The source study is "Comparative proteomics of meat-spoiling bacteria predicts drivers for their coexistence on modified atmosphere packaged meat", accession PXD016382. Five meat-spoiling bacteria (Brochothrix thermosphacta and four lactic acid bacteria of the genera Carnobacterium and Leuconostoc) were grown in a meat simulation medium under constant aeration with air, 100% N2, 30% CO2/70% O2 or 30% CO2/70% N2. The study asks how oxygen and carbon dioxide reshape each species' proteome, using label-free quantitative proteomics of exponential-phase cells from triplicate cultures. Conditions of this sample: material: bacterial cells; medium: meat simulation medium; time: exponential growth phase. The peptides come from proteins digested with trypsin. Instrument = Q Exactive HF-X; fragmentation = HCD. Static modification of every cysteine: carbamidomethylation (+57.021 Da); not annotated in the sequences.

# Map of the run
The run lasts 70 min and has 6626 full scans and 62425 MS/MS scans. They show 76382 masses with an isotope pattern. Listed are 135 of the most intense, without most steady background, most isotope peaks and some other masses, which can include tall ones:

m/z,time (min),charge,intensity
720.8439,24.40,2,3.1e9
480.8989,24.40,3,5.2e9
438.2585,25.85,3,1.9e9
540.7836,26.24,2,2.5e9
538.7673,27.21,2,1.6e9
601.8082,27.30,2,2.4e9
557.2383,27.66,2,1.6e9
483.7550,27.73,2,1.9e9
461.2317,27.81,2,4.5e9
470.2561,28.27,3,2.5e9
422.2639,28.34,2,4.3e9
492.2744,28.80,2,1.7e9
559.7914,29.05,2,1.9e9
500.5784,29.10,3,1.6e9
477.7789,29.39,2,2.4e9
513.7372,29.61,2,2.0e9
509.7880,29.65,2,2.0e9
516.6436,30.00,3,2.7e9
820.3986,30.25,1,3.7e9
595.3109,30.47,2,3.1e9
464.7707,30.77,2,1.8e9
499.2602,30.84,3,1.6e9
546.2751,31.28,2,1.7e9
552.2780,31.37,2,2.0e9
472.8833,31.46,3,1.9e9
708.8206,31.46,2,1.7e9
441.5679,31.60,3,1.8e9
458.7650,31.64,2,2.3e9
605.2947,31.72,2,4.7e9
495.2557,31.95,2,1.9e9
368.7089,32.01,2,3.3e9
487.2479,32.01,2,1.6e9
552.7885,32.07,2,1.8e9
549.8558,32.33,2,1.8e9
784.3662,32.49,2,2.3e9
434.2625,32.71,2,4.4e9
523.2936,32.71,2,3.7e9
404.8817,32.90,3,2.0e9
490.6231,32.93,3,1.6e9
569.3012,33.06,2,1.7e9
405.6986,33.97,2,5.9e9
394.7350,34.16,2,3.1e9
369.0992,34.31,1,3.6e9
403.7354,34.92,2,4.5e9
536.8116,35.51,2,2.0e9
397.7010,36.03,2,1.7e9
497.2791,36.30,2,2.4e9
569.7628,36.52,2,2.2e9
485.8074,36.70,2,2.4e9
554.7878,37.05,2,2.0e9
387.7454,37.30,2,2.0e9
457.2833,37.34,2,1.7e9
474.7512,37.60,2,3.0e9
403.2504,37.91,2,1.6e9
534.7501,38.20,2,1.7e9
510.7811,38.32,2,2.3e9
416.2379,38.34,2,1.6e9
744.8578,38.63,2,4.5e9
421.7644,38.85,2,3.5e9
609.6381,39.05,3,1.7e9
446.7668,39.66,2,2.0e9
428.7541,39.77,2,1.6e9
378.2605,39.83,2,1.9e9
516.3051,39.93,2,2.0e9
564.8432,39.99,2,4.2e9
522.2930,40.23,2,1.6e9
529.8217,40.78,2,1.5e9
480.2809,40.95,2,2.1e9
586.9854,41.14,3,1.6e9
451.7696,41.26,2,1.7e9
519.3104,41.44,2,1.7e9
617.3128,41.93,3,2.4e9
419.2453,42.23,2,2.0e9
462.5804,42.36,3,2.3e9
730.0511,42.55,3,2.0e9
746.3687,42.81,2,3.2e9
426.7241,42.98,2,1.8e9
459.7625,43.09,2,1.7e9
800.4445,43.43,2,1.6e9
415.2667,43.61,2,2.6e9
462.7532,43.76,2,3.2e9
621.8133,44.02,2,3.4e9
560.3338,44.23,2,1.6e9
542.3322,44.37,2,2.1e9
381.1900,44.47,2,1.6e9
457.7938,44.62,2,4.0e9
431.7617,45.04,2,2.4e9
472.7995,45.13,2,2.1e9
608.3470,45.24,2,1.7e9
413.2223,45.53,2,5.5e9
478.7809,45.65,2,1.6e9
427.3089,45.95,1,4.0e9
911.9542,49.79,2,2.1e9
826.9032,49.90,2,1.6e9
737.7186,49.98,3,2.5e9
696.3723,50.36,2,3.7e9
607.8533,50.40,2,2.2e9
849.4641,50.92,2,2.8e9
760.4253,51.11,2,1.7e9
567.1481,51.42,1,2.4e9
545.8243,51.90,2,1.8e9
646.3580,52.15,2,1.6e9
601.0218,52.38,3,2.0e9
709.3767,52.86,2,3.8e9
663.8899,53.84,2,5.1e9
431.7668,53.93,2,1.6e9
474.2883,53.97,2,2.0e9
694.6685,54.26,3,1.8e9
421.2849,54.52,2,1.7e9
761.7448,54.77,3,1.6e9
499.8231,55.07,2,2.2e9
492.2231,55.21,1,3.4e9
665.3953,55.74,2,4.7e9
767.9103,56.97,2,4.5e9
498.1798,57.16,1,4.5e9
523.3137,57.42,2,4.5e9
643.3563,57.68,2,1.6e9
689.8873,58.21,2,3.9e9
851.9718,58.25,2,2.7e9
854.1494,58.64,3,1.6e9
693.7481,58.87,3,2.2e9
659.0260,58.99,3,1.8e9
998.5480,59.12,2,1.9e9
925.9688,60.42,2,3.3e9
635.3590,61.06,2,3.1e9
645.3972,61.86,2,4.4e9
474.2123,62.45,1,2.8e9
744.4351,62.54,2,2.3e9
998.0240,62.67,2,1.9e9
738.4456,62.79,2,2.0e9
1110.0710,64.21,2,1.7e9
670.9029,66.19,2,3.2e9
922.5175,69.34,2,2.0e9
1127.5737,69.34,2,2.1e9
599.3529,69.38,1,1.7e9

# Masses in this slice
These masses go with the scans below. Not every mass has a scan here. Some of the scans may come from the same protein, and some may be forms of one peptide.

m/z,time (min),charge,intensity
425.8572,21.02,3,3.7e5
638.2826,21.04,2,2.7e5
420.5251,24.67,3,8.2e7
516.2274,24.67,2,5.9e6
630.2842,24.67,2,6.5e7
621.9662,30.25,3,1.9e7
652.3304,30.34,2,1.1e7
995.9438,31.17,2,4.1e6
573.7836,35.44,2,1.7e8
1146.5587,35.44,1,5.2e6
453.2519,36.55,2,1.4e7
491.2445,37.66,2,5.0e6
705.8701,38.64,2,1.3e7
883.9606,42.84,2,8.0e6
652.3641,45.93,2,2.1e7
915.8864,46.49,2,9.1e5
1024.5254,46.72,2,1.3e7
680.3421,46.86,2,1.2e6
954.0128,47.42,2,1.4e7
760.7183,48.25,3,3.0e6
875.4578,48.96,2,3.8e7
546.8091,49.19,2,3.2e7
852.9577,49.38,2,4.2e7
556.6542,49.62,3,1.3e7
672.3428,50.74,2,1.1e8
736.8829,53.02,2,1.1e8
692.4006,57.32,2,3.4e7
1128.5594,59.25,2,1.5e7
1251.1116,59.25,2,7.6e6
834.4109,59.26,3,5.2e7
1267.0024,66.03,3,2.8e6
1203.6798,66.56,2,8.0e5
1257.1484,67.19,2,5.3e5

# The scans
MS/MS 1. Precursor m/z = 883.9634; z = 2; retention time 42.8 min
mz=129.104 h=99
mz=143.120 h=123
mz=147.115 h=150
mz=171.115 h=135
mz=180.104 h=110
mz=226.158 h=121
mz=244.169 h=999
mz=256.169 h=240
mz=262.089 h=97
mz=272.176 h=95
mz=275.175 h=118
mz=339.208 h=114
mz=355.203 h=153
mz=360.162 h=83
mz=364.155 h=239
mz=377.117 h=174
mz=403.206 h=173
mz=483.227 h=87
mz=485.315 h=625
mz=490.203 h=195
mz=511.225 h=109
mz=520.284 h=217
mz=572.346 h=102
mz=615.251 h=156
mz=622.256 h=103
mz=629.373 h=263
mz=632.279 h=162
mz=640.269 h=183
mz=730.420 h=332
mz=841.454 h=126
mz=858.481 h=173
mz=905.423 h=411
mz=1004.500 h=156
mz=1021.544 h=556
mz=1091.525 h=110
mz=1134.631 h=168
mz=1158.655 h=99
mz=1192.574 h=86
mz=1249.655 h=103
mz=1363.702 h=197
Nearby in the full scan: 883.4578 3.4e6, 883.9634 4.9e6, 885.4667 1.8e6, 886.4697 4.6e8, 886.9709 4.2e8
Assignments: y1 at 147.115 | y2 at 275.175 | y4 at 485.315 | y5 at 572.346 | y6 at 629.373 | y7 at 730.420 | y8 at 858.481 | y9 at 1021.544 | y10 at 1134.631 | y11 at 1249.655 | y12 at 1363.702 | b3 at 256.169 | b4 at 403.206 | b6 at 632.279 | y1-18 at 129.104 | y8-17 at 841.454 | b4-64 at 339.208 | b6-17 at 615.251 | int. M(ox)N at 262.089 | int. GSPL at 355.203 | int. M(ox)ND at 377.117 | int. IM(ox)ND at 490.203
Best hit: AAIM(ox)NDIYQTGSPLQK as its M+1 isotope (0.90)
From: Ribonucleoside-diphosphate reductase subunit beta (nrdF, A0AAW9JUY4)

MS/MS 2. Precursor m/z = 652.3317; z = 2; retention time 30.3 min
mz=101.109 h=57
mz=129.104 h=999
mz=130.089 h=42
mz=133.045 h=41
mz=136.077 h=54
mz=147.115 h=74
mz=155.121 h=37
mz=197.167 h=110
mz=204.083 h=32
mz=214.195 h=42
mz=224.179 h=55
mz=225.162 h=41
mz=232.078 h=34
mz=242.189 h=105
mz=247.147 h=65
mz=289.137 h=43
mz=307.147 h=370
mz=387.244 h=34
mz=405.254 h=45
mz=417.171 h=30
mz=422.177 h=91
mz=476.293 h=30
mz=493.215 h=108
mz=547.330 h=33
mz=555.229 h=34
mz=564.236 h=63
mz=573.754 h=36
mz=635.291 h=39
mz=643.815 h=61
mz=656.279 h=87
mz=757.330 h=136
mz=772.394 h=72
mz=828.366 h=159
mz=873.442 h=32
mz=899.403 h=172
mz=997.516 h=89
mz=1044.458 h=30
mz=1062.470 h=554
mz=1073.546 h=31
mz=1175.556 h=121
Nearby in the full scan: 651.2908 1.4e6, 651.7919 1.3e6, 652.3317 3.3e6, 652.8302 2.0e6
Assignments: y1 at 147.115 | y2 at 307.147 | y3 at 422.177 | y4 at 493.215 | y5 at 656.279 | y6 at 757.330 | y7 at 828.366 | y8 at 899.403 | y9 at 1062.470 | y10 at 1175.556 | b2 at 242.189 | b3 at 405.254 | b4 at 476.293 | b5 at 547.330 | b9 at 997.516 | y1-18 at 129.104 | y1-17 at 130.089 | y2-18 at 289.137 | y9-18 at 1044.458 | b2-18 at 224.179 | b2-17 at 225.162 | b3-18 at 387.244 | a1 at 101.109 | a2 at 214.195 | prec-17(2+) at 643.815 | imm C(cam) at 133.045 | imm Y at 136.077
Best hit: KIYAATYADCK (0.99)
From: L-lactate dehydrogenase (ldh, A0AAW9JV33)

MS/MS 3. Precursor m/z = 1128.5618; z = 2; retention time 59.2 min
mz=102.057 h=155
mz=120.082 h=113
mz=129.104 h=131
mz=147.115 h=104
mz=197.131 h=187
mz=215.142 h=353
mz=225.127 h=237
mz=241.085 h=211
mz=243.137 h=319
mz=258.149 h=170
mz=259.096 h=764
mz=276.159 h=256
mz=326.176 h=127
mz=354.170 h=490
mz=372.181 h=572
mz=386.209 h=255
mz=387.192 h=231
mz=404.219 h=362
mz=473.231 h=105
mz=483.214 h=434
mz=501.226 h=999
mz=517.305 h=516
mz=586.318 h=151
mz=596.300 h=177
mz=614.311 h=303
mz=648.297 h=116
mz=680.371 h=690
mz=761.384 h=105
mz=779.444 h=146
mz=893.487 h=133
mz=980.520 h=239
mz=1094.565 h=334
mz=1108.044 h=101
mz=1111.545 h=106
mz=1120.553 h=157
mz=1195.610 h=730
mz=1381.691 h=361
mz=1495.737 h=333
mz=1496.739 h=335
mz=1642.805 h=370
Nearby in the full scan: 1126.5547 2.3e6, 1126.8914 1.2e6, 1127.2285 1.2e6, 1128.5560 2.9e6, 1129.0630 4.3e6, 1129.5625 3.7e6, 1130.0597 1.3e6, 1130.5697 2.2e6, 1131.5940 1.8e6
Assignments: y1 at 147.115 | y2 at 276.159 | y3 at 404.219 | y4 at 517.305 | y5 at 680.371 | y6 at 779.444 | y7 at 893.487 | y8 at 980.520 | y9 at 1094.565 | y10 at 1195.610 | y11 at 1381.691 | y12 at 1495.737 | y13 at 1642.805 | b2 at 243.137 | b3 at 372.181 | b4 at 501.226 | b5 at 614.311 | b6 at 761.384 | y1-18 at 129.104 | y2-18 at 258.149 | y3-18 at 386.209 | y3-17 at 387.192 | b2-18 at 225.127 | b3-18 at 354.170 | b4-18 at 483.214 | b5-18 at 596.300 | a1 at 102.057 | a2 at 215.142 | a4 at 473.231 | a5 at 586.318 | int. EE-18 at 241.085 | int. EE at 259.096 | imm F at 120.082 | y12 iso1 at 1496.739
Best hit: EIEEIFNWTNSNVYLQEK (0.99)
From: Ribonucleoside-diphosphate reductase subunit beta (nrdF, A0AAW9JUY4)

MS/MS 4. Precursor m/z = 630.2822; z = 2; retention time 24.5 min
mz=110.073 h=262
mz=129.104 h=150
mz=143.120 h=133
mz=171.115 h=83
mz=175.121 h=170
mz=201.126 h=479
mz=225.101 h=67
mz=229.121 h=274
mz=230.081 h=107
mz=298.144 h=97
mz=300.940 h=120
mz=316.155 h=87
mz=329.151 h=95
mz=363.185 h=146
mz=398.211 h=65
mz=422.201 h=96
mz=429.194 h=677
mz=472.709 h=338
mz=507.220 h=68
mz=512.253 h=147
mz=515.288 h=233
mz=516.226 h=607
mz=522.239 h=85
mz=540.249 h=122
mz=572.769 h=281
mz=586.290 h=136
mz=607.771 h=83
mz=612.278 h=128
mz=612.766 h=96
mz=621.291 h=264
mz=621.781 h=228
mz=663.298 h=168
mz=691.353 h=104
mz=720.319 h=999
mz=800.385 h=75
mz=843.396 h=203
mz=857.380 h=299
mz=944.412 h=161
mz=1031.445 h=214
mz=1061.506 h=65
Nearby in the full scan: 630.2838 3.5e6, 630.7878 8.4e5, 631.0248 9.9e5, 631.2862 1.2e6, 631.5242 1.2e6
Assignments: y1 at 175.121 | y3 at 363.185 | y6 at 663.298 | y7 at 720.319 | y8 at 857.380 | y8(2+) at 429.194 | y9 at 944.412 | y9(2+) at 472.709 | y10 at 1031.445 | y10(2+) at 516.226 | y11(2+) at 572.769 | b2 at 229.121 | b3 at 316.155 | b5 at 540.249 | y10-18(2+) at 507.220 | b3-18 at 298.144 | b5-18 at 522.239 | a2 at 201.126 | a5 at 512.253 | int. SH at 225.101 | imm H at 110.073
Best hit: DLSSHGGNEGMR (0.99)
From: DUF975 family protein (RAK27_03410, A0AAW9JYB8)

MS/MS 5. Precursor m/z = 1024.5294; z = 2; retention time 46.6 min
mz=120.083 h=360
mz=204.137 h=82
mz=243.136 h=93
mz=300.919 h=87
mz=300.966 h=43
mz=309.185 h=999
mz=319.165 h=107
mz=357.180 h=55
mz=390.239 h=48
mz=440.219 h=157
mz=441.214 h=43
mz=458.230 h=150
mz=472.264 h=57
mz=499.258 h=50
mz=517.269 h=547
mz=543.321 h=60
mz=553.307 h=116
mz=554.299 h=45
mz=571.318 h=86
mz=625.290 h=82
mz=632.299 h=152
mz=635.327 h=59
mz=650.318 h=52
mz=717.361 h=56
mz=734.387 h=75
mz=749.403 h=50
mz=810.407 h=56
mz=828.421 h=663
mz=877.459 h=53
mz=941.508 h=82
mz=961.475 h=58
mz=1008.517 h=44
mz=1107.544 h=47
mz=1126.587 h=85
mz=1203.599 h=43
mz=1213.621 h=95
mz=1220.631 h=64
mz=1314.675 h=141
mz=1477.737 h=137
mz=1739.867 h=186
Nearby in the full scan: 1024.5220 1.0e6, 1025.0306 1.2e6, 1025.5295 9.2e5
Assignments: y2 at 204.137 | y3 at 319.165 | y5 at 517.269 | y6 at 632.299 | y8 at 828.421 | y9 at 941.508 | y11 at 1126.587 | y12 at 1213.621 | y13 at 1314.675 | y14 at 1477.737 | b2 at 243.136 | b3 at 357.180 | b4 at 458.230 | b5 at 571.318 | b6 at 734.387 | b10 at 1107.544 | b11 at 1220.631 | y5-18 at 499.258 | y8-18 at 810.407 | b4-18 at 440.219 | b5-18 at 553.307 | b6-17 at 717.361 | b9-18 at 961.475 | b11-17 at 1203.599 | a5 at 543.321 | int. PVDPTN(deam) at 625.290
Best hit: IENTLYTSGQIPVDPTN(deam)GK (0.98)
From: RidA family protein (RAK27_03650, A0AAW9JT25)

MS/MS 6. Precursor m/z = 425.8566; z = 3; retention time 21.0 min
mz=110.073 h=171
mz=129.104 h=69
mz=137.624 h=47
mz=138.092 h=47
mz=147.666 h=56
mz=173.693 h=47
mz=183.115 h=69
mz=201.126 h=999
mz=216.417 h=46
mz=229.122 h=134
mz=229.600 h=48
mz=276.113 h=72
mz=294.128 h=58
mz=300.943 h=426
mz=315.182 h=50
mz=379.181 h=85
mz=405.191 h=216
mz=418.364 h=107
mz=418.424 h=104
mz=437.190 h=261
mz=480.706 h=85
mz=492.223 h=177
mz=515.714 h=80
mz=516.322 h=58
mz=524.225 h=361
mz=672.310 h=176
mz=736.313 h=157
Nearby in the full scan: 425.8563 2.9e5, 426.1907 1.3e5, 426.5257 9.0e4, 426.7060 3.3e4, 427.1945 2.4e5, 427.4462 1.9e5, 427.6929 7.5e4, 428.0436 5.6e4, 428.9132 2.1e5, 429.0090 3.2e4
Against scan 4, the neutral mass is about 16.00 Da heavier. Shared peaks include scan 4's b2. Shifted by that mass, divided by the ion's charge: scan 4's y3 to 379.181, y7 to 736.313, y8(2+) to 437.190, y9(2+) to 480.706, y10(2+) to 524.225.
Assignments: y3 at 379.181 | y7 at 736.313 | y8(2+) at 437.190 | y9(2+) at 480.706 | y10(2+) at 524.225 | b2 at 229.122 | y3-64 at 315.182 | y7-64 at 672.310 | y8-64(2+) at 405.191 | y10-64(2+) at 492.223 | y10-17(2+) at 515.714 | a2 at 201.126 | imm H at 110.073
Best hit: DLSSHGGNEGM(ox)R (0.90)
From: DUF975 family protein (RAK27_03410, A0AAW9JYB8)

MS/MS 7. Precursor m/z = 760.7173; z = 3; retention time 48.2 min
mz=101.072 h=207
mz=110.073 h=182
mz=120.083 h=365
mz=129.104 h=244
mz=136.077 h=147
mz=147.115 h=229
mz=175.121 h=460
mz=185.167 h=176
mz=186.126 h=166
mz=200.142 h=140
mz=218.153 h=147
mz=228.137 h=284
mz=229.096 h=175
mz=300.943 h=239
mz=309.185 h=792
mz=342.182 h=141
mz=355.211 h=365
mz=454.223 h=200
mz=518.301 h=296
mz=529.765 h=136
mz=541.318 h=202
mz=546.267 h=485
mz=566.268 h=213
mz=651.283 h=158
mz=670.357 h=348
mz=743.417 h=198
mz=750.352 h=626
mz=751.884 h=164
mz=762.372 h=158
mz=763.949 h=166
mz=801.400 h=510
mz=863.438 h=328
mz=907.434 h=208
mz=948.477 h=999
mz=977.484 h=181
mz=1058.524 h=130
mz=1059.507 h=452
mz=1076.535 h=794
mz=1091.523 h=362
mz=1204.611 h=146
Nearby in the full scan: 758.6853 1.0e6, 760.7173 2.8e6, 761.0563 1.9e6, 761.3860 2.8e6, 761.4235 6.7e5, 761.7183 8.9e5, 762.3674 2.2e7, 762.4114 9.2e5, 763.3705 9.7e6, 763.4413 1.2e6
Assignments: y1 at 147.115 | y2 at 218.153 | y3 at 355.211 | y5 at 541.318 | y6 at 670.357 | y7 at 801.400 | y8 at 948.477 | y9 at 1076.535 | b6 at 651.283 | b7 at 750.352 | b8 at 863.438 | b9 at 977.484 | b10 at 1091.523 | b10(2+) at 546.267 | b11 at 1204.611 | y1-18 at 129.104 | y2-18 at 200.142 | y9-18 at 1058.524 | y9-17 at 1059.507 | y9-18(2+) at 529.765 | int. LN at 228.137 | int. NN at 229.096 | int. LNN at 342.182 | imm Q at 101.072 | imm H at 110.073 | imm F at 120.083
Best hit: SPHEEAVLNNIQFMESVHAK (0.99)
From: Ribonucleoside-diphosphate reductase subunit beta (nrdF, A0AAW9JUY4)

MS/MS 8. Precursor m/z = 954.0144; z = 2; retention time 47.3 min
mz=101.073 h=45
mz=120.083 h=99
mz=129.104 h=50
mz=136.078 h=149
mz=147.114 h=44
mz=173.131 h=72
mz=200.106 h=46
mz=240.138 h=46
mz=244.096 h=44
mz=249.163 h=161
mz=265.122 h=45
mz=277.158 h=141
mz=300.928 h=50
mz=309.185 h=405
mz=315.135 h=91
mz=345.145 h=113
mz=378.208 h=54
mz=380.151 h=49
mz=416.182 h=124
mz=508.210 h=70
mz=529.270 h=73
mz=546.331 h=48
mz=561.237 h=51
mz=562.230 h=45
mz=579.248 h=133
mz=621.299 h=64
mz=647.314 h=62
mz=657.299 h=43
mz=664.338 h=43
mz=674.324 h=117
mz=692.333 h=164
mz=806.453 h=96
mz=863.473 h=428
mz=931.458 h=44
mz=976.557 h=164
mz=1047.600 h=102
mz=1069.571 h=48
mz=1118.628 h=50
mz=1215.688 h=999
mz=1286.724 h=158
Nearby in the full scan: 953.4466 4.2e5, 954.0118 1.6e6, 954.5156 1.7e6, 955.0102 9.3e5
Assignments: y1 at 147.114 | y5 at 546.331 | y7 at 806.453 | y8 at 863.473 | y9 at 976.557 | y10 at 1047.600 | y11 at 1118.628 | y12 at 1215.688 | y13 at 1286.724 | b2 at 277.158 | b3 at 378.208 | b5 at 621.299 | b6 at 692.333 | b9 at 931.458 | y1-18 at 129.104 | b6-18 at 674.324 | a2 at 249.163 | a6 at 664.338 | int. QA at 200.106 | int. APA at 240.138 | int. DQ at 244.096 | int. YT at 265.122 | int. DQA at 315.135 | int. TDQ at 345.145 | int. YTD at 380.151 | int. TDQA at 416.182 | int. YTDQ at 508.210 | imm Q at 101.073 | imm Y at 136.078
Best hit: IYTDQAPAAIGPYSQAIK (0.99)
From: RidA family protein (RAK27_03650, A0AAW9JT25)

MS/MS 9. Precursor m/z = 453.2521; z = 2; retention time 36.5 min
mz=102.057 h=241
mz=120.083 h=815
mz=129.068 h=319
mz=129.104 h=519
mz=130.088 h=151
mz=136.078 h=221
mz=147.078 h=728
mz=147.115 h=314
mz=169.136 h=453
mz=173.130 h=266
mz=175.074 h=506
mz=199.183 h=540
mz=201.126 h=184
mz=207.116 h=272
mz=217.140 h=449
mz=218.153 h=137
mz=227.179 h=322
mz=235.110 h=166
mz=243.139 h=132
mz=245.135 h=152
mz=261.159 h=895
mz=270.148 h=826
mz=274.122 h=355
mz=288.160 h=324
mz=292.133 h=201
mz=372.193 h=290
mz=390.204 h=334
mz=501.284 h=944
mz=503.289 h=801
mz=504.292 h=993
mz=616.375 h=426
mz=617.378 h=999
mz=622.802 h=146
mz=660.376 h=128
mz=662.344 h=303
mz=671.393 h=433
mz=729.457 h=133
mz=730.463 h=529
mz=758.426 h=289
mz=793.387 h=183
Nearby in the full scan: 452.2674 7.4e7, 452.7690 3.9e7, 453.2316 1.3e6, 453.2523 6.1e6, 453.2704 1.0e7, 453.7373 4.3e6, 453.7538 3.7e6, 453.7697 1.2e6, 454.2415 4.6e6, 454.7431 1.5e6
Assignments: y4 at 501.284 | y6 at 671.393 | y7 at 758.426 | b2 at 235.110 | b3 at 292.133 | b3-18 at 274.122 | a2 at 207.116 | imm F at 120.083
Best hit: FSGLPTQR (0.99)
From: L-lactate dehydrogenase (ldh, A0AAW9JV33)

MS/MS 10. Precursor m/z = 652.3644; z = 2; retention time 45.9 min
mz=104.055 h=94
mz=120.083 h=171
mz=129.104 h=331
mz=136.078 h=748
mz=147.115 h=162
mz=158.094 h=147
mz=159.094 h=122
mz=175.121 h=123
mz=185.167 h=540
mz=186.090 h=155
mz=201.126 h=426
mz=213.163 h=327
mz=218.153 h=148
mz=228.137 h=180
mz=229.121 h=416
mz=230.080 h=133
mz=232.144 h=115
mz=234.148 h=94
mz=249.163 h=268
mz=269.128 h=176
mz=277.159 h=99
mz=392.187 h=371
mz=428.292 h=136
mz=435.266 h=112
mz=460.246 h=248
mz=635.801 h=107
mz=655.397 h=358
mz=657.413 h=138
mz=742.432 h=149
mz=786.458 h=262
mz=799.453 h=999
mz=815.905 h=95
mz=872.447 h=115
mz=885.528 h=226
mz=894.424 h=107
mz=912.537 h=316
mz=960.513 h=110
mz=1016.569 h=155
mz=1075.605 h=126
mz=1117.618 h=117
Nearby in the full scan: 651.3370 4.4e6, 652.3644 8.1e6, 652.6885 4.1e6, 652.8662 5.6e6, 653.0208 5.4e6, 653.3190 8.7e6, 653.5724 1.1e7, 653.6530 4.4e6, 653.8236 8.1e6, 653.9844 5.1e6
Assignments: y1 at 175.121 | y6 at 655.397 | y7 at 742.432 | y8 at 799.453 | y9 at 912.537 | y10 at 1075.605 | b2 at 229.121 | b3 at 392.187 | y1-17 at 158.094 | a2 at 201.126 | int. IY-28 at 249.163 | int. IY at 277.159 | imm Y at 136.078
Best hit: DIYIGSPAVVNR (0.99)
From: L-lactate dehydrogenase (ldh, A0AAW9JV33)

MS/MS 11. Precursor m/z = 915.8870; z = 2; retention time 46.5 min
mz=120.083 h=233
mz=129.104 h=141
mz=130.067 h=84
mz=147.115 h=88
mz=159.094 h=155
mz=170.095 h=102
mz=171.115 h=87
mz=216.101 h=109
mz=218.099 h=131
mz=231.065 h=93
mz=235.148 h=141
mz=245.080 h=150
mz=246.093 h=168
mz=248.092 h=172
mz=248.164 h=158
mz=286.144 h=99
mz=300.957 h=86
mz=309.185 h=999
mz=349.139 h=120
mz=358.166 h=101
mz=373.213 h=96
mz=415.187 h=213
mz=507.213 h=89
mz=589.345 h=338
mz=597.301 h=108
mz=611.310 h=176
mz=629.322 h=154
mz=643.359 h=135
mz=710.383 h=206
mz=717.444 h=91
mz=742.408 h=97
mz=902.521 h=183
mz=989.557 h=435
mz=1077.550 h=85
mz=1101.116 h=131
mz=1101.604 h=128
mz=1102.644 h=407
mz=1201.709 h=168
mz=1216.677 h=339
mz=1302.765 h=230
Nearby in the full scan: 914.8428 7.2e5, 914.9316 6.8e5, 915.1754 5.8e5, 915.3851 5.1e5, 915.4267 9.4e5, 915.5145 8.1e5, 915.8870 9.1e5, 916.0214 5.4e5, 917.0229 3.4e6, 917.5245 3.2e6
Assignments: y2 at 248.092 | y3 at 349.139 | b4 at 507.213 | y2-17 at 231.065 | a2 at 235.148 | imm W at 159.094
Best hit: VYEDVEDTTNEWTND as its M+1 isotope (0.60)
From: DUF975 family protein (RAK27_03410, A0AAW9JYB8), if the peptide is right

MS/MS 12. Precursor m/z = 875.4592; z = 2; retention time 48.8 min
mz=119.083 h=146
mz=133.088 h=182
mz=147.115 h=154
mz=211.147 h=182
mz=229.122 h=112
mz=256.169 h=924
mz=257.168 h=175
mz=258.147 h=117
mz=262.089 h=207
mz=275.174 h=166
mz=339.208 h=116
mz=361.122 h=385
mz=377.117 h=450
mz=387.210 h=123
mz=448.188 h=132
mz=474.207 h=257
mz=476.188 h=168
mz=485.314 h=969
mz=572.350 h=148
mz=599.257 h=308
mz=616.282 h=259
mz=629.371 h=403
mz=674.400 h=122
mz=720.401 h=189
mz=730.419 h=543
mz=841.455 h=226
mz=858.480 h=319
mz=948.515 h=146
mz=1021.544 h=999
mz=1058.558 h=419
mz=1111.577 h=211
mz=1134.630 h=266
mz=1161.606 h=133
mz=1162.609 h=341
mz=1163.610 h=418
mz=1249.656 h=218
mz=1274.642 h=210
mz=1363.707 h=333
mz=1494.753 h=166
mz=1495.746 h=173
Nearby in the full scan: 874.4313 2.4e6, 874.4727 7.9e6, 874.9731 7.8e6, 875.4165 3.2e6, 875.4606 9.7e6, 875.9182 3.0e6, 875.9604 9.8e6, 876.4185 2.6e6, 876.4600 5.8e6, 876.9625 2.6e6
Assignments: y1 at 147.115 | y2 at 275.174 | y4 at 485.314 | y5 at 572.350 | y6 at 629.371 | y7 at 730.419 | y8 at 858.480 | y9 at 1021.544 | y10 at 1134.630 | y11 at 1249.656 | y12 at 1363.707 | y13 at 1494.753 | b3 at 256.169 | b4 at 387.210 | b6 at 616.282 | y2-17 at 258.147 | y8-17 at 841.455 | b6-17 at 599.257 | int. PL at 211.147 | int. DI at 229.122 | int. PLQ at 339.208 | int. MND at 361.122 | int. IMND at 474.207 | y13 iso1 at 1495.746
Best hit: AAIMNDIYQTGSPLQK (0.99)
From: Ribonucleoside-diphosphate reductase subunit beta (nrdF, A0AAW9JUY4)
Likely interfering peptide: TCDVYYDIASSQLSK, 2+, precursor 875.42. Ions: b2 at 262.089 | b3 at 377.117 | b4 at 476.188 | y7 at 720.401 | y9 at 948.515 | y10 at 1111.577 | y11 at 1274.642

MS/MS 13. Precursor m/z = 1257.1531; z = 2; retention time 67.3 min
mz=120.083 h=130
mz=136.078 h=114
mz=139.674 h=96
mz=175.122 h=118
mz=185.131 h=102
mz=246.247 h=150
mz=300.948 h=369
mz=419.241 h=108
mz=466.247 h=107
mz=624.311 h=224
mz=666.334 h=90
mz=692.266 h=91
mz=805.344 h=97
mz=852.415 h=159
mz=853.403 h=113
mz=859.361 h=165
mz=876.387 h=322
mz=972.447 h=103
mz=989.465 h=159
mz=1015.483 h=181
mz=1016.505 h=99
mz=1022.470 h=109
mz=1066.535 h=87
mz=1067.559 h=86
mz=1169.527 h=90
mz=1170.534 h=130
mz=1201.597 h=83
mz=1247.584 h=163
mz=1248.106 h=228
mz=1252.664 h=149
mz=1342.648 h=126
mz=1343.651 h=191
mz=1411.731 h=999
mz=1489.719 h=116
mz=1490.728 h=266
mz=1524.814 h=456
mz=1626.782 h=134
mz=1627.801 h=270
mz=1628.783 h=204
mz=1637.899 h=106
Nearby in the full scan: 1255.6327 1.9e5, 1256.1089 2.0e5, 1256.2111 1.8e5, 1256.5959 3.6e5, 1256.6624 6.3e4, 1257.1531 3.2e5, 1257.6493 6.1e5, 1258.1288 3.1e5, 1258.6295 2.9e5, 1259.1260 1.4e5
Assignments: y6 at 624.311 | y8 at 852.415 | y9 at 1015.483 | y11 at 1201.597 | y13 at 1411.731 | y14 at 1524.814 | y15 at 1637.899 | b2 at 185.131 | b7 at 805.344 | b8 at 876.387 | b9 at 989.465 | b8-17 at 859.361 | b9-17 at 972.447 | imm F at 120.083 | imm Y at 136.078
Best hit: AIFDDENAILPLSVYLDGAYGEK (0.90)
From: L-lactate dehydrogenase (ldh, A0AAW9JV33)

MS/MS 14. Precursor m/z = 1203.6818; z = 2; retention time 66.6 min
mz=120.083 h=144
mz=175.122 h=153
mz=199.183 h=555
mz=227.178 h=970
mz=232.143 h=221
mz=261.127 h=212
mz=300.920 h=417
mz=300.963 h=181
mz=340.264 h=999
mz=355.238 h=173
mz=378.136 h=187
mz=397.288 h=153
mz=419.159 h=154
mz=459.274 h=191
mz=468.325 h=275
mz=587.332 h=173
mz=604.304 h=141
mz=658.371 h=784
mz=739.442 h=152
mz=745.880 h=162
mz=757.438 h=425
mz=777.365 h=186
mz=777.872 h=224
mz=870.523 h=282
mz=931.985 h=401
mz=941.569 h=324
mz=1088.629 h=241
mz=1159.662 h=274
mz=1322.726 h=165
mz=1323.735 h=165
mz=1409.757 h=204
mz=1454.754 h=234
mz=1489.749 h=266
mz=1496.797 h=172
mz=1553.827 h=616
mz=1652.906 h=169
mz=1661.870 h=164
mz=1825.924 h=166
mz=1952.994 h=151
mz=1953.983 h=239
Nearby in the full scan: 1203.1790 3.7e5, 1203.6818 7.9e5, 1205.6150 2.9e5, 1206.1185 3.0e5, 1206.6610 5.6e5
Assignments: y1 at 175.122 | y2 at 232.143 | y4 at 459.274 | y5 at 587.332 | y6 at 658.371 | y7 at 757.438 | y8 at 870.523 | y9 at 941.569 | y10 at 1088.629 | y11 at 1159.662 | y12 at 1322.726 | y13 at 1409.757 | y14 at 1496.797 | y15 at 1553.827 | y16 at 1652.906 | y20 at 1952.994 | b2 at 227.178 | b3 at 340.264 | a2 at 199.183 | int. LIGA at 355.238 | int. ILIG at 397.288 | imm F at 120.083 | y12 iso1 at 1323.735 | y20 iso1 at 1953.983
Best hit: IILIGAGDVGSSYAFALVAQNIGR as its M+1 isotope (0.99)
From: L-lactate dehydrogenase (ldh, A0AAW9JV33)

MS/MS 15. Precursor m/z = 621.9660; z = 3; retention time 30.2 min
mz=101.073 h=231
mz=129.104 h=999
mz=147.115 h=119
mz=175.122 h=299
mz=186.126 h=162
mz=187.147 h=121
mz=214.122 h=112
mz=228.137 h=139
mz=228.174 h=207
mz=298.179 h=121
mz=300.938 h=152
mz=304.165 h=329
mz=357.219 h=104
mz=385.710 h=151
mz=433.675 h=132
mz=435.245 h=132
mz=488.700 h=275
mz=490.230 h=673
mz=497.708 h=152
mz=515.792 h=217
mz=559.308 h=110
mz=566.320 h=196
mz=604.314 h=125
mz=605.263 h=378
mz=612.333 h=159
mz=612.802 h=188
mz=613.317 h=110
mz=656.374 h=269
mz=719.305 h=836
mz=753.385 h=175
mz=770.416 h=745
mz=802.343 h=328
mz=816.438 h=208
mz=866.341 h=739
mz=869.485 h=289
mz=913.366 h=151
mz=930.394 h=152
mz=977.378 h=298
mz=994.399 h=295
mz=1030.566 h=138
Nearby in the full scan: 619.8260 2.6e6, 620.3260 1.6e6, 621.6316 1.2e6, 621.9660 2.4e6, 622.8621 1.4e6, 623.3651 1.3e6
Assignments: none made
Best hit: not identified

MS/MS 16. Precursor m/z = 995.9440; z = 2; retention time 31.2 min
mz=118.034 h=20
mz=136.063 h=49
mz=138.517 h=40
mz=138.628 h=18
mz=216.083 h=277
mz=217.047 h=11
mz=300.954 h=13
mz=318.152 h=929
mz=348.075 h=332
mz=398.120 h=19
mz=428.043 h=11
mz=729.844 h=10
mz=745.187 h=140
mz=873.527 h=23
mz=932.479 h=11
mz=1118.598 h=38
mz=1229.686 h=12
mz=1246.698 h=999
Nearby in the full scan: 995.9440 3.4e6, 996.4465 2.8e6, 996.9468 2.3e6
Assignments: none made
Best hit: no peptide assigned

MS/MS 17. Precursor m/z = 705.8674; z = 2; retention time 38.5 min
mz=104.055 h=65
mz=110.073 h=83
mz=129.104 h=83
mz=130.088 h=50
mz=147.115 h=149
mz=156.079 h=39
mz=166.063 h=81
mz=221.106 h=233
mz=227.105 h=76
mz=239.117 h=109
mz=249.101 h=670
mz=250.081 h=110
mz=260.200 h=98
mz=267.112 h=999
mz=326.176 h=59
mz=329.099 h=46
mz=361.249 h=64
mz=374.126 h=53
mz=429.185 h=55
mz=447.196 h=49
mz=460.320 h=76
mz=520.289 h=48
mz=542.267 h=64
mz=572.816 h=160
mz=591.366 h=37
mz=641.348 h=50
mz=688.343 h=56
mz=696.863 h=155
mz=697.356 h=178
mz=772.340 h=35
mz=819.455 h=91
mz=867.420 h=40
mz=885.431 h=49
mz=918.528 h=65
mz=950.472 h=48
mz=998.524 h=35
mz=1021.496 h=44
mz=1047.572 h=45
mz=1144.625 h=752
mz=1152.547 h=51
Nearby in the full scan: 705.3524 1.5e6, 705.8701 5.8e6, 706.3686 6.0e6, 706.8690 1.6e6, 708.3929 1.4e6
Assignments: y1 at 147.115 | y2 at 260.200 | y4 at 460.320 | y7 at 819.455 | y8 at 918.528 | y9 at 1047.572 | y10 at 1144.625 | y10(2+) at 572.816 | y11(2+) at 641.348 | b2 at 267.112 | y1-18 at 129.104 | y1-17 at 130.088 | b2-18 at 249.101 | a2 at 239.117 | prec-18(2+) at 696.863 | prec-17(2+) at 697.356 | int. PE at 227.105 | int. PEV at 326.176 | imm H at 110.073
Best hit: EHPEVTEESLIK (0.99)
From: L-lactate dehydrogenase (ldh, A0AAW9JV33)

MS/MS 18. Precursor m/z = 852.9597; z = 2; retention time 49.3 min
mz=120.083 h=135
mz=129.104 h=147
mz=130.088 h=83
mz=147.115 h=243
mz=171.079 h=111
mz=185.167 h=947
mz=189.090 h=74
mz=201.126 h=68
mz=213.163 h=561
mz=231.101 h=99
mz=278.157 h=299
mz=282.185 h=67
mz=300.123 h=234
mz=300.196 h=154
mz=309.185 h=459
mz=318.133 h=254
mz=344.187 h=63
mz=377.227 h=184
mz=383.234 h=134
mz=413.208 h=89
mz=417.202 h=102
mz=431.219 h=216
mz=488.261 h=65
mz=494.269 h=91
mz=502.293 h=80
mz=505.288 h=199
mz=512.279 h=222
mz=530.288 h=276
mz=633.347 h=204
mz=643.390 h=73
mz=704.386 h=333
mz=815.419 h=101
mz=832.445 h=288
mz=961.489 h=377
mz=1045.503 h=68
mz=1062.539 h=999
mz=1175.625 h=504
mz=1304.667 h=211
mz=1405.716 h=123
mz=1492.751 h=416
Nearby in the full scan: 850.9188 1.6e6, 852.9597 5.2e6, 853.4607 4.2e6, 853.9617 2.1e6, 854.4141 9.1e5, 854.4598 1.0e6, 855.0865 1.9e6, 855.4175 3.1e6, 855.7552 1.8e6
Assignments: y1 at 147.115 | y2 at 278.157 | y3 at 377.227 | y4 at 505.288 | y5 at 633.347 | y6 at 704.386 | y7 at 832.445 | y8 at 961.489 | y9 at 1062.539 | y10 at 1175.625 | y11 at 1304.667 | y12 at 1405.716 | y13 at 1492.751 | b2 at 213.163 | b3 at 300.196 | b5 at 530.288 | y1-18 at 129.104 | y1-17 at 130.088 | y4-17 at 488.261 | y7-17 at 815.419 | y9-17 at 1045.503 | b3-18 at 282.185 | b4-18 at 383.234 | b5-18 at 512.279 | a2 at 185.167 | a5 at 502.293 | int. ST-18 at 171.079 | int. ST at 189.090 | int. IS at 201.126 | int. TE at 231.101 | int. STE-18 at 300.123 | int. STE at 318.133 | int. TEI at 344.187 | int. ISTE at 431.219
Best hit: VISTEITEQAQQVMK (0.99)
From: RidA family protein (RAK27_03650, A0AAW9JT25)

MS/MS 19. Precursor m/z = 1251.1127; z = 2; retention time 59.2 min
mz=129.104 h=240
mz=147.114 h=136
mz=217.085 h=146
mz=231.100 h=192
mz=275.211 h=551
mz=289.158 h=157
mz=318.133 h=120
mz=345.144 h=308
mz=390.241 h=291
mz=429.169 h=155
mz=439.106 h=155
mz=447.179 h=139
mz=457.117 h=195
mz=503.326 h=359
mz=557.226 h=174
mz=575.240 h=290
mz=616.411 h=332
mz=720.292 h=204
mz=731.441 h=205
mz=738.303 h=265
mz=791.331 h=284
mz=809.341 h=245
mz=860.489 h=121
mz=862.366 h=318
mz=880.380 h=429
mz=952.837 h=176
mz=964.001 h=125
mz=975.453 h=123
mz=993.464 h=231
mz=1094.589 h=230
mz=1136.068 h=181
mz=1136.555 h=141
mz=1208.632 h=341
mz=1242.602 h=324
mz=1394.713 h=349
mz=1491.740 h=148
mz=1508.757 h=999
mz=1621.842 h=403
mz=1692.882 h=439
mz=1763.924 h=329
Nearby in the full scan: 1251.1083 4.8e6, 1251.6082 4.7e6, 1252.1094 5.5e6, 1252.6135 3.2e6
Assignments: y1 at 147.114 | y2 at 275.211 | y3 at 390.241 | y4 at 503.326 | y5 at 616.411 | y6 at 731.441 | y7 at 860.489 | y9 at 1094.589 | y10 at 1208.632 | y11 at 1394.713 | y12 at 1508.757 | y13 at 1621.842 | y14 at 1692.882 | y15 at 1763.924 | y16(2+) at 964.001 | y19(2+) at 1136.068 | b2 at 231.100 | b3 at 318.133 | b4 at 447.179 | b5 at 575.240 | b6 at 738.303 | b7 at 809.341 | b8 at 880.380 | b9 at 993.464 | y1-18 at 129.104 | y12-17 at 1491.740 | b4-18 at 429.169 | b5-18 at 557.226 | b6-18 at 720.292 | b7-18 at 791.331 | b8-18 at 862.366 | b9-18 at 975.453 | prec-17(2+) at 1242.602 | int. ES at 217.085 | int. SEQ at 345.144
Best hit: TESEQYAAINWNSFEDILDKK (0.99)
From: Ribonucleoside-diphosphate reductase subunit beta (nrdF, A0AAW9JUY4)

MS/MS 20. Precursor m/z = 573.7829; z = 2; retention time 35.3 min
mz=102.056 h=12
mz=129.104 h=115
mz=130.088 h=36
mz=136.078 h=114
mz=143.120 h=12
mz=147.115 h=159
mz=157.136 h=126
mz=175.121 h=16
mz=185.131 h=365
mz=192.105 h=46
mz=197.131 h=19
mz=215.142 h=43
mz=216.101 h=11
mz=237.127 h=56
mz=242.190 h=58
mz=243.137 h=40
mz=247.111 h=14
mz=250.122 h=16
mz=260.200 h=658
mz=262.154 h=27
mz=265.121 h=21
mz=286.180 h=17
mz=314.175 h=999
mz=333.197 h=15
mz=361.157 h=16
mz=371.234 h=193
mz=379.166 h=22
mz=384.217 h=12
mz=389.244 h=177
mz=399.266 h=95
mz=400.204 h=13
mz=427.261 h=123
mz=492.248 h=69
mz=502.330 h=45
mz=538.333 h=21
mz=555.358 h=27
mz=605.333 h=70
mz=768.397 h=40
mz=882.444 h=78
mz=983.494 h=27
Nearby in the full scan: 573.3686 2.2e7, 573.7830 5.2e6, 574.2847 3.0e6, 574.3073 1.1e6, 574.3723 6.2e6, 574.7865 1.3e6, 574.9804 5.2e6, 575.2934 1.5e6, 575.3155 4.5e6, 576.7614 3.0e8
Assignments: y1 at 175.121 | y2 at 262.154 | y4 at 492.248 | y5 at 605.333 | y6 at 768.397 | y7 at 882.444 | y8 at 983.494 | b2 at 265.121 | b3 at 379.166 | b2-18 at 247.111 | b3-18 at 361.157 | a2 at 237.127 | imm E at 102.056 | imm Y at 136.078
Best hit: YTNYITESR (0.90)
From: DUF975 family protein (RAK27_03410, A0AAW9JYB8)

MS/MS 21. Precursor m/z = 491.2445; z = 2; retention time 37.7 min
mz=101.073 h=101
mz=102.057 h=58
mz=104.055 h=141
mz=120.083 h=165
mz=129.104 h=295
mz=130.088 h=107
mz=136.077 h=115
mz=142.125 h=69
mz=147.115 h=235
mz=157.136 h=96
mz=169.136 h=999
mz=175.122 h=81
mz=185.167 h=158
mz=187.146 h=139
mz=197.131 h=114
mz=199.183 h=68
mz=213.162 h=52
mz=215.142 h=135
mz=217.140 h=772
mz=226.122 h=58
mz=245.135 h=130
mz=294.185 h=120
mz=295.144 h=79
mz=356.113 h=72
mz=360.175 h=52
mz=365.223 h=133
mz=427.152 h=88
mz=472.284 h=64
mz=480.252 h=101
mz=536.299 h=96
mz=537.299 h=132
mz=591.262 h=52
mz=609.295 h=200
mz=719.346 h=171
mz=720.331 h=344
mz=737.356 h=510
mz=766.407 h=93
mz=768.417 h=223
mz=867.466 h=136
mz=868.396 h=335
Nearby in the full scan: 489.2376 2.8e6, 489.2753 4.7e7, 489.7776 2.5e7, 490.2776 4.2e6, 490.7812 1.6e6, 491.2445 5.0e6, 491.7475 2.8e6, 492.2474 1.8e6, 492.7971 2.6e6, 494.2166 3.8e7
Assignments: y1 at 147.115 | y2 at 294.185 | y3 at 365.223 | y4 at 480.252 | y5 at 609.295 | y6 at 737.356 | y7 at 868.396 | b2 at 245.135 | y1-18 at 129.104 | y1-17 at 130.088 | y6-18 at 719.346 | y6-17 at 720.331 | y6-18(2+) at 360.175 | a2 at 217.140 | imm Q at 101.073 | imm E at 102.057 | imm M at 104.055 | imm F at 120.083
Best hit: LMQEDAFK (0.99)
From: L-lactate dehydrogenase (ldh, A0AAW9JV33)

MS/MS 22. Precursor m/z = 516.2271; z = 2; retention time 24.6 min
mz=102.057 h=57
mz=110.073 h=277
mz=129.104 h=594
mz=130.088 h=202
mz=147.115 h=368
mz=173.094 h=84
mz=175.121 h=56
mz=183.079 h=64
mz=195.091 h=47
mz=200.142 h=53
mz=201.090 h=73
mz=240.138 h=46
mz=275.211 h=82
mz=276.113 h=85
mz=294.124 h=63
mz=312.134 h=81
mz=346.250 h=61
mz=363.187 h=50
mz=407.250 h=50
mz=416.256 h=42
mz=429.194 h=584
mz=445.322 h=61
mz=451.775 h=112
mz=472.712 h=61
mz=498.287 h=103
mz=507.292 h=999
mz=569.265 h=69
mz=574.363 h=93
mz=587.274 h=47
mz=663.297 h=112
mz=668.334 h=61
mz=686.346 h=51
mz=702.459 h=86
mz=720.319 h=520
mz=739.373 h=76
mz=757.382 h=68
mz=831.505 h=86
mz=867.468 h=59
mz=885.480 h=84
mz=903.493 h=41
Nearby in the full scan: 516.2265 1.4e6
Against scan 4, the neutral mass is about 228.11 Da lighter. The two peak together, so the shorter may have broken off the longer in the ion source. Shared peaks include scan 4's y1, y3, y6, y7, y8(2+) and y9(2+). Shifted by that mass: scan 4's b5 to 312.134 (b3 here).
Assignments: y1 at 175.121 | y3 at 363.187 | y6 at 663.297 | y7 at 720.319 | y8(2+) at 429.194 | y9(2+) at 472.712 | b3 at 312.134 | b3-18 at 294.124 | imm E at 102.057 | imm H at 110.073
Best hit: SSHGGNEGMR (0.99)
From: DUF975 family protein (RAK27_03410, A0AAW9JYB8)

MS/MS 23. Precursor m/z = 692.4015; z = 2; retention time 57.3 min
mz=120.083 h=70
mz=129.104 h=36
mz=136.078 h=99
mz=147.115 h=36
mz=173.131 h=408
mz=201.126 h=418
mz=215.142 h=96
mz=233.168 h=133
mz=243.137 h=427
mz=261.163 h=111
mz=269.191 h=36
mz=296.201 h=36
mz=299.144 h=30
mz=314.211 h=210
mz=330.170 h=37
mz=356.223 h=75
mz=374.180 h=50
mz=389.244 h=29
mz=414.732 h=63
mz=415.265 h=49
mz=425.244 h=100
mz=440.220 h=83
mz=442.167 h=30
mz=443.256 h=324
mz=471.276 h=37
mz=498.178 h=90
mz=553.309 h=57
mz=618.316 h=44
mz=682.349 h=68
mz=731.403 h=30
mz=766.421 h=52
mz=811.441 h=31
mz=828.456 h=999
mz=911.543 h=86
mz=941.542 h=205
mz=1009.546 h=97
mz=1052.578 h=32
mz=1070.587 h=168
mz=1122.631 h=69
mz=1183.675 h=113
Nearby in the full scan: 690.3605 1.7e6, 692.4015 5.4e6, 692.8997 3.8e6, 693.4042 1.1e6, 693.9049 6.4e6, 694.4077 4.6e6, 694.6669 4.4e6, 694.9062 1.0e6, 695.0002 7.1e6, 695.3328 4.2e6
Assignments: y1 at 147.115 | y3 at 389.244 | y5 at 618.316 | y6 at 731.403 | y7 at 828.456 | y7(2+) at 414.732 | y8 at 941.542 | y8(2+) at 471.276 | y9 at 1070.587 | y10 at 1183.675 | b2 at 201.126 | b3 at 314.211 | b4 at 443.256 | y1-18 at 129.104 | y9-18 at 1052.578 | b3-18 at 296.201 | b4-18 at 425.244 | a2 at 173.131 | int. IE-28 at 215.142 | int. IE at 243.137 | int. IIE at 356.223 | int. PLND at 440.220 | int. PLNDL at 553.309 | int. PLNDLE at 682.349
Best hit: SIIEIPLNDLEK (0.99)
From: L-lactate dehydrogenase (ldh, A0AAW9JV33)

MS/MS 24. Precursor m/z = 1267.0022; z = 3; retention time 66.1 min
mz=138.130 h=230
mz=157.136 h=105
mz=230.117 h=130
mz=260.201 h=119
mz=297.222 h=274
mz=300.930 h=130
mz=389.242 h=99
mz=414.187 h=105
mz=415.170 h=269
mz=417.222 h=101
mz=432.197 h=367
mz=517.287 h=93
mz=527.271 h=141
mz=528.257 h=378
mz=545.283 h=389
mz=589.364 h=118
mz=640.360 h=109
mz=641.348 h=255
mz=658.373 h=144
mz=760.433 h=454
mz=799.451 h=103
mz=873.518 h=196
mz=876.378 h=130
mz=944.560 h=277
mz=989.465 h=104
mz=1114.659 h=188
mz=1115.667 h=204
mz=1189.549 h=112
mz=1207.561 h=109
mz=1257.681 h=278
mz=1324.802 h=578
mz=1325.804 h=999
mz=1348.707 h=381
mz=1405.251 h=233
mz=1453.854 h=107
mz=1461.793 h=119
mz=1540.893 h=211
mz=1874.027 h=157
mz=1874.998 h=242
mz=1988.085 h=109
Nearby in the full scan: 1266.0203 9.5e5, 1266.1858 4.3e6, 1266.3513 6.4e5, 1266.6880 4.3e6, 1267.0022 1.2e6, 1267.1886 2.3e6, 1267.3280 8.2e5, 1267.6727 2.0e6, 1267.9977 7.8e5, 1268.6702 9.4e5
Assignments: y8 at 799.451 | y25(2+) at 1348.707 | y26(2+) at 1405.251 | y27(2+) at 1461.793 | b8 at 876.378 | b9 at 989.465 | a2 at 157.136
Best hit: AIFDDENAILPLSVYLDGAYGEKDIYIGSPAVVNR as its M+1 isotope (0.60)
From: L-lactate dehydrogenase (ldh, A0AAW9JV33), if the peptide is right

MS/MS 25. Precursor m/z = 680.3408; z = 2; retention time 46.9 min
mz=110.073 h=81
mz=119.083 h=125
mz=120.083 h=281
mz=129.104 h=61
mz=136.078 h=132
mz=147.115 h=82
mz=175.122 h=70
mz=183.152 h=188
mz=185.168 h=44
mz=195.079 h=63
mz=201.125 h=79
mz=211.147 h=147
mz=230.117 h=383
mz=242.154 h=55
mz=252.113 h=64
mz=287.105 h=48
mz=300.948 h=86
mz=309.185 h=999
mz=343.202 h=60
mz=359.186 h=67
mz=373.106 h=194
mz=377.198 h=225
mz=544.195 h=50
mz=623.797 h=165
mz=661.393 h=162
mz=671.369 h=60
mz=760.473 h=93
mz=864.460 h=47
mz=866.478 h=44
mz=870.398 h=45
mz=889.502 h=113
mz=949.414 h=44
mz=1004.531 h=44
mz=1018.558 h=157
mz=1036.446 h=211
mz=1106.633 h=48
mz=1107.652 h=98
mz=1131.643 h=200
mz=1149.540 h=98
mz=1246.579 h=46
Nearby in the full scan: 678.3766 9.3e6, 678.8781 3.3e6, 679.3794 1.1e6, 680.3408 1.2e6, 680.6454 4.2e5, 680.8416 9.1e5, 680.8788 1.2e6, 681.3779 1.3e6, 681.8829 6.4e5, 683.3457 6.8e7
Assignments: y1 at 175.122 | y2 at 377.198 | y7 at 949.414 | y8 at 1036.446 | y9 at 1149.540 | y10 at 1246.579 | y10(2+) at 623.797 | b2 at 211.147 | y2-18 at 359.186 | a2 at 183.152
Best hit: IPISNDLDDW(ox)R (0.90)
From: Ribonucleoside-diphosphate reductase subunit beta (nrdF, A0AAW9JUY4)

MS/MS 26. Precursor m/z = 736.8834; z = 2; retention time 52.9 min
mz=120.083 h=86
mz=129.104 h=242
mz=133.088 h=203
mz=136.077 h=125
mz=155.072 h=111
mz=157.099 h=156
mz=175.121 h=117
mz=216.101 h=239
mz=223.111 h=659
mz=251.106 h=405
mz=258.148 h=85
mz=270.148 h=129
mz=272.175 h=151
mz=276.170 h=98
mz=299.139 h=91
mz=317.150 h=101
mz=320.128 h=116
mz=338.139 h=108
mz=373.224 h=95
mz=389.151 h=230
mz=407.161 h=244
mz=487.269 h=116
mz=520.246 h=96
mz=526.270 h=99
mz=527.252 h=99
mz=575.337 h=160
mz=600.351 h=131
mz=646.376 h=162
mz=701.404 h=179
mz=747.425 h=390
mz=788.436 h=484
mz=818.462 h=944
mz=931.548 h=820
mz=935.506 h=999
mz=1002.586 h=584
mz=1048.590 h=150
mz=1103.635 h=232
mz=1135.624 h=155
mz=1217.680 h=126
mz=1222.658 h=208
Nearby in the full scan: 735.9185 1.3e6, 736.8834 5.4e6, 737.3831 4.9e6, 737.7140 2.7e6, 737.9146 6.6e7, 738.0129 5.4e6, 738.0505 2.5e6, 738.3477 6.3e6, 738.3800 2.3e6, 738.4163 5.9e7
Assignments: y1 at 175.121 | y2 at 272.175 | y3 at 373.224 | y4 at 487.269 | y5 at 600.351 | y6 at 701.404 | y7 at 788.436 | y8 at 935.506 | y9 at 1048.590 | y10 at 1135.624 | y11 at 1222.658 | b2 at 251.106 | b3 at 338.139 | b3-18 at 320.128 | b4-18 at 407.161 | b5-18 at 520.246 | a2 at 223.111 | int. NT at 216.101 | imm F at 120.083 | imm Y at 136.077
Best hit: SYSSIFSTLNTPR (0.99)
From: Ribonucleoside-diphosphate reductase subunit beta (nrdF, A0AAW9JUY4)

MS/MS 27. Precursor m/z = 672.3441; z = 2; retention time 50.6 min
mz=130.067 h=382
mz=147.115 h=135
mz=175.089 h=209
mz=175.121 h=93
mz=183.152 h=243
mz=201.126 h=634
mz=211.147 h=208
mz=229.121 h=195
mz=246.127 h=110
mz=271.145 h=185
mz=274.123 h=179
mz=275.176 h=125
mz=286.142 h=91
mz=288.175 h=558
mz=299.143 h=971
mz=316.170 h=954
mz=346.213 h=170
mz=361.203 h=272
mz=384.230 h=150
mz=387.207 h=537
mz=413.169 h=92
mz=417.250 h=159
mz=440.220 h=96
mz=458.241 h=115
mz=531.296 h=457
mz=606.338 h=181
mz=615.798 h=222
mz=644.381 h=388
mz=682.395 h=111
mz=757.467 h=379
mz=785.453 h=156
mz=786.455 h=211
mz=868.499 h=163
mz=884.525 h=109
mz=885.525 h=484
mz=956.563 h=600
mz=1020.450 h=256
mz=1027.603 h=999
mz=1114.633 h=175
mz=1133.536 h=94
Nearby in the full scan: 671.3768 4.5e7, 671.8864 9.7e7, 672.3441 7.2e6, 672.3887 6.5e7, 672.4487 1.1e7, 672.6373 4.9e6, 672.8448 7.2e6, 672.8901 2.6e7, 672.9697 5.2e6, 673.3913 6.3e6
Against scan 25, the neutral mass is about 15.99 Da lighter. Shared peaks include that scan's b2 and y1. Shifted by that mass, divided by the ion's charge: scan 25's y2 to 361.203, y8 to 1020.450, y9 to 1133.536, y10(2+) to 615.798.
Assignments: y1 at 175.121 | y2 at 361.203 | y8 at 1020.450 | y9 at 1133.536 | y10(2+) at 615.798 | b2 at 211.147 | a2 at 183.152
Best hit: IPISNDLDDWR (0.90)
From: Ribonucleoside-diphosphate reductase subunit beta (nrdF, A0AAW9JUY4)

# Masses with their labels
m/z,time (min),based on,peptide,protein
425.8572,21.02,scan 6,DLSSHGGNEGM(ox)R,DUF975 family protein (A0AAW9JYB8)
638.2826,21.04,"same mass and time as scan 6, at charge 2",DLSSHGGNEGM(ox)R,DUF975 family protein (A0AAW9JYB8)
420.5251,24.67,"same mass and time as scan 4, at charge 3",DLSSHGGNEGMR,DUF975 family protein (A0AAW9JYB8)
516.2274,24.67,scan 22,SSHGGNEGMR,DUF975 family protein (A0AAW9JYB8)
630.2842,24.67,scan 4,DLSSHGGNEGMR,DUF975 family protein (A0AAW9JYB8)
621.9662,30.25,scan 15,unknown,-
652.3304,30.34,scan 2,KIYAATYADCK,ldh
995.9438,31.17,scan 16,unknown,-
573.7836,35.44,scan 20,YTNYITESR,DUF975 family protein (A0AAW9JYB8)
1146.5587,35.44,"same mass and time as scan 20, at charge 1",YTNYITESR,DUF975 family protein (A0AAW9JYB8)
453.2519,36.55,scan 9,FSGLPTQR,ldh
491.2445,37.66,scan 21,LMQEDAFK,ldh
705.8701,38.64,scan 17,EHPEVTEESLIK,ldh
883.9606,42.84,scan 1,AAIM(ox)NDIYQTGSPLQK as its M+1 isotope,nrdF
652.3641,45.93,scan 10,DIYIGSPAVVNR,ldh
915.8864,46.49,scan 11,VYEDVEDTTNEWTND as its M+1 isotope (uncertain),"DUF975 family protein (A0AAW9JYB8), if the peptide is right"
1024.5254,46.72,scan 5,IENTLYTSGQIPVDPTN(deam)GK,RidA family protein (A0AAW9JT25)
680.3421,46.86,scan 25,IPISNDLDDW(ox)R,nrdF
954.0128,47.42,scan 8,IYTDQAPAAIGPYSQAIK,RidA family protein (A0AAW9JT25)
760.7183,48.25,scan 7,SPHEEAVLNNIQFMESVHAK,nrdF
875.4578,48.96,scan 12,AAIMNDIYQTGSPLQK,nrdF
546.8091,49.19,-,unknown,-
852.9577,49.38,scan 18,VISTEITEQAQQVMK,RidA family protein (A0AAW9JT25)
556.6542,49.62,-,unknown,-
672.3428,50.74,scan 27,IPISNDLDDWR,nrdF
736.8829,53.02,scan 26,SYSSIFSTLNTPR,nrdF
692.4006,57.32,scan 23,SIIEIPLNDLEK,ldh
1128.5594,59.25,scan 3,EIEEIFNWTNSNVYLQEK,nrdF
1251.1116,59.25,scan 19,TESEQYAAINWNSFEDILDKK,nrdF
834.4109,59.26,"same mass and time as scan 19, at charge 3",TESEQYAAINWNSFEDILDKK,nrdF
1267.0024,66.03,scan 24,AIFDDENAILPLSVYLDGAYGEKDIYIGSPAVVNR as its M+1 isotope (uncertain),"ldh, if the peptide is right"
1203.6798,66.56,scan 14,IILIGAGDVGSSYAFALVAQNIGR as its M+1 isotope,ldh
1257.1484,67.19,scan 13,AIFDDENAILPLSVYLDGAYGEK,ldh

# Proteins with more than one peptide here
- Scans 1, 3, 7, 12, 19, 25, 26 and 27: 6 peptides of Ribonucleoside-diphosphate reductase subunit beta (nrdF, A0AAW9JUY4). These scans cover residues 2-22, 37-47 and 85-151 of its 320 residues.
- Scans 2, 9, 10, 13, 14, 17, 21 and 23: 8 peptides of L-lactate dehydrogenase (ldh, A0AAW9JV33). These scans cover residues 11-34, 64-74, 137-144, 204-215, 248-282, 287-298 and 310-317 of its 320 residues. Scan 24 may belong here too.
- Scans 4, 6, 20 and 22: 3 peptides of DUF975 family protein (RAK27_03410, A0AAW9JYB8). These scans cover residues 170-190 of its 265 residues. Scan 11 may belong here too.
- Scans 5, 8 and 18: 3 peptides of RidA family protein (RAK27_03650, A0AAW9JT25). These scans cover residues 5-56 of its 125 residues.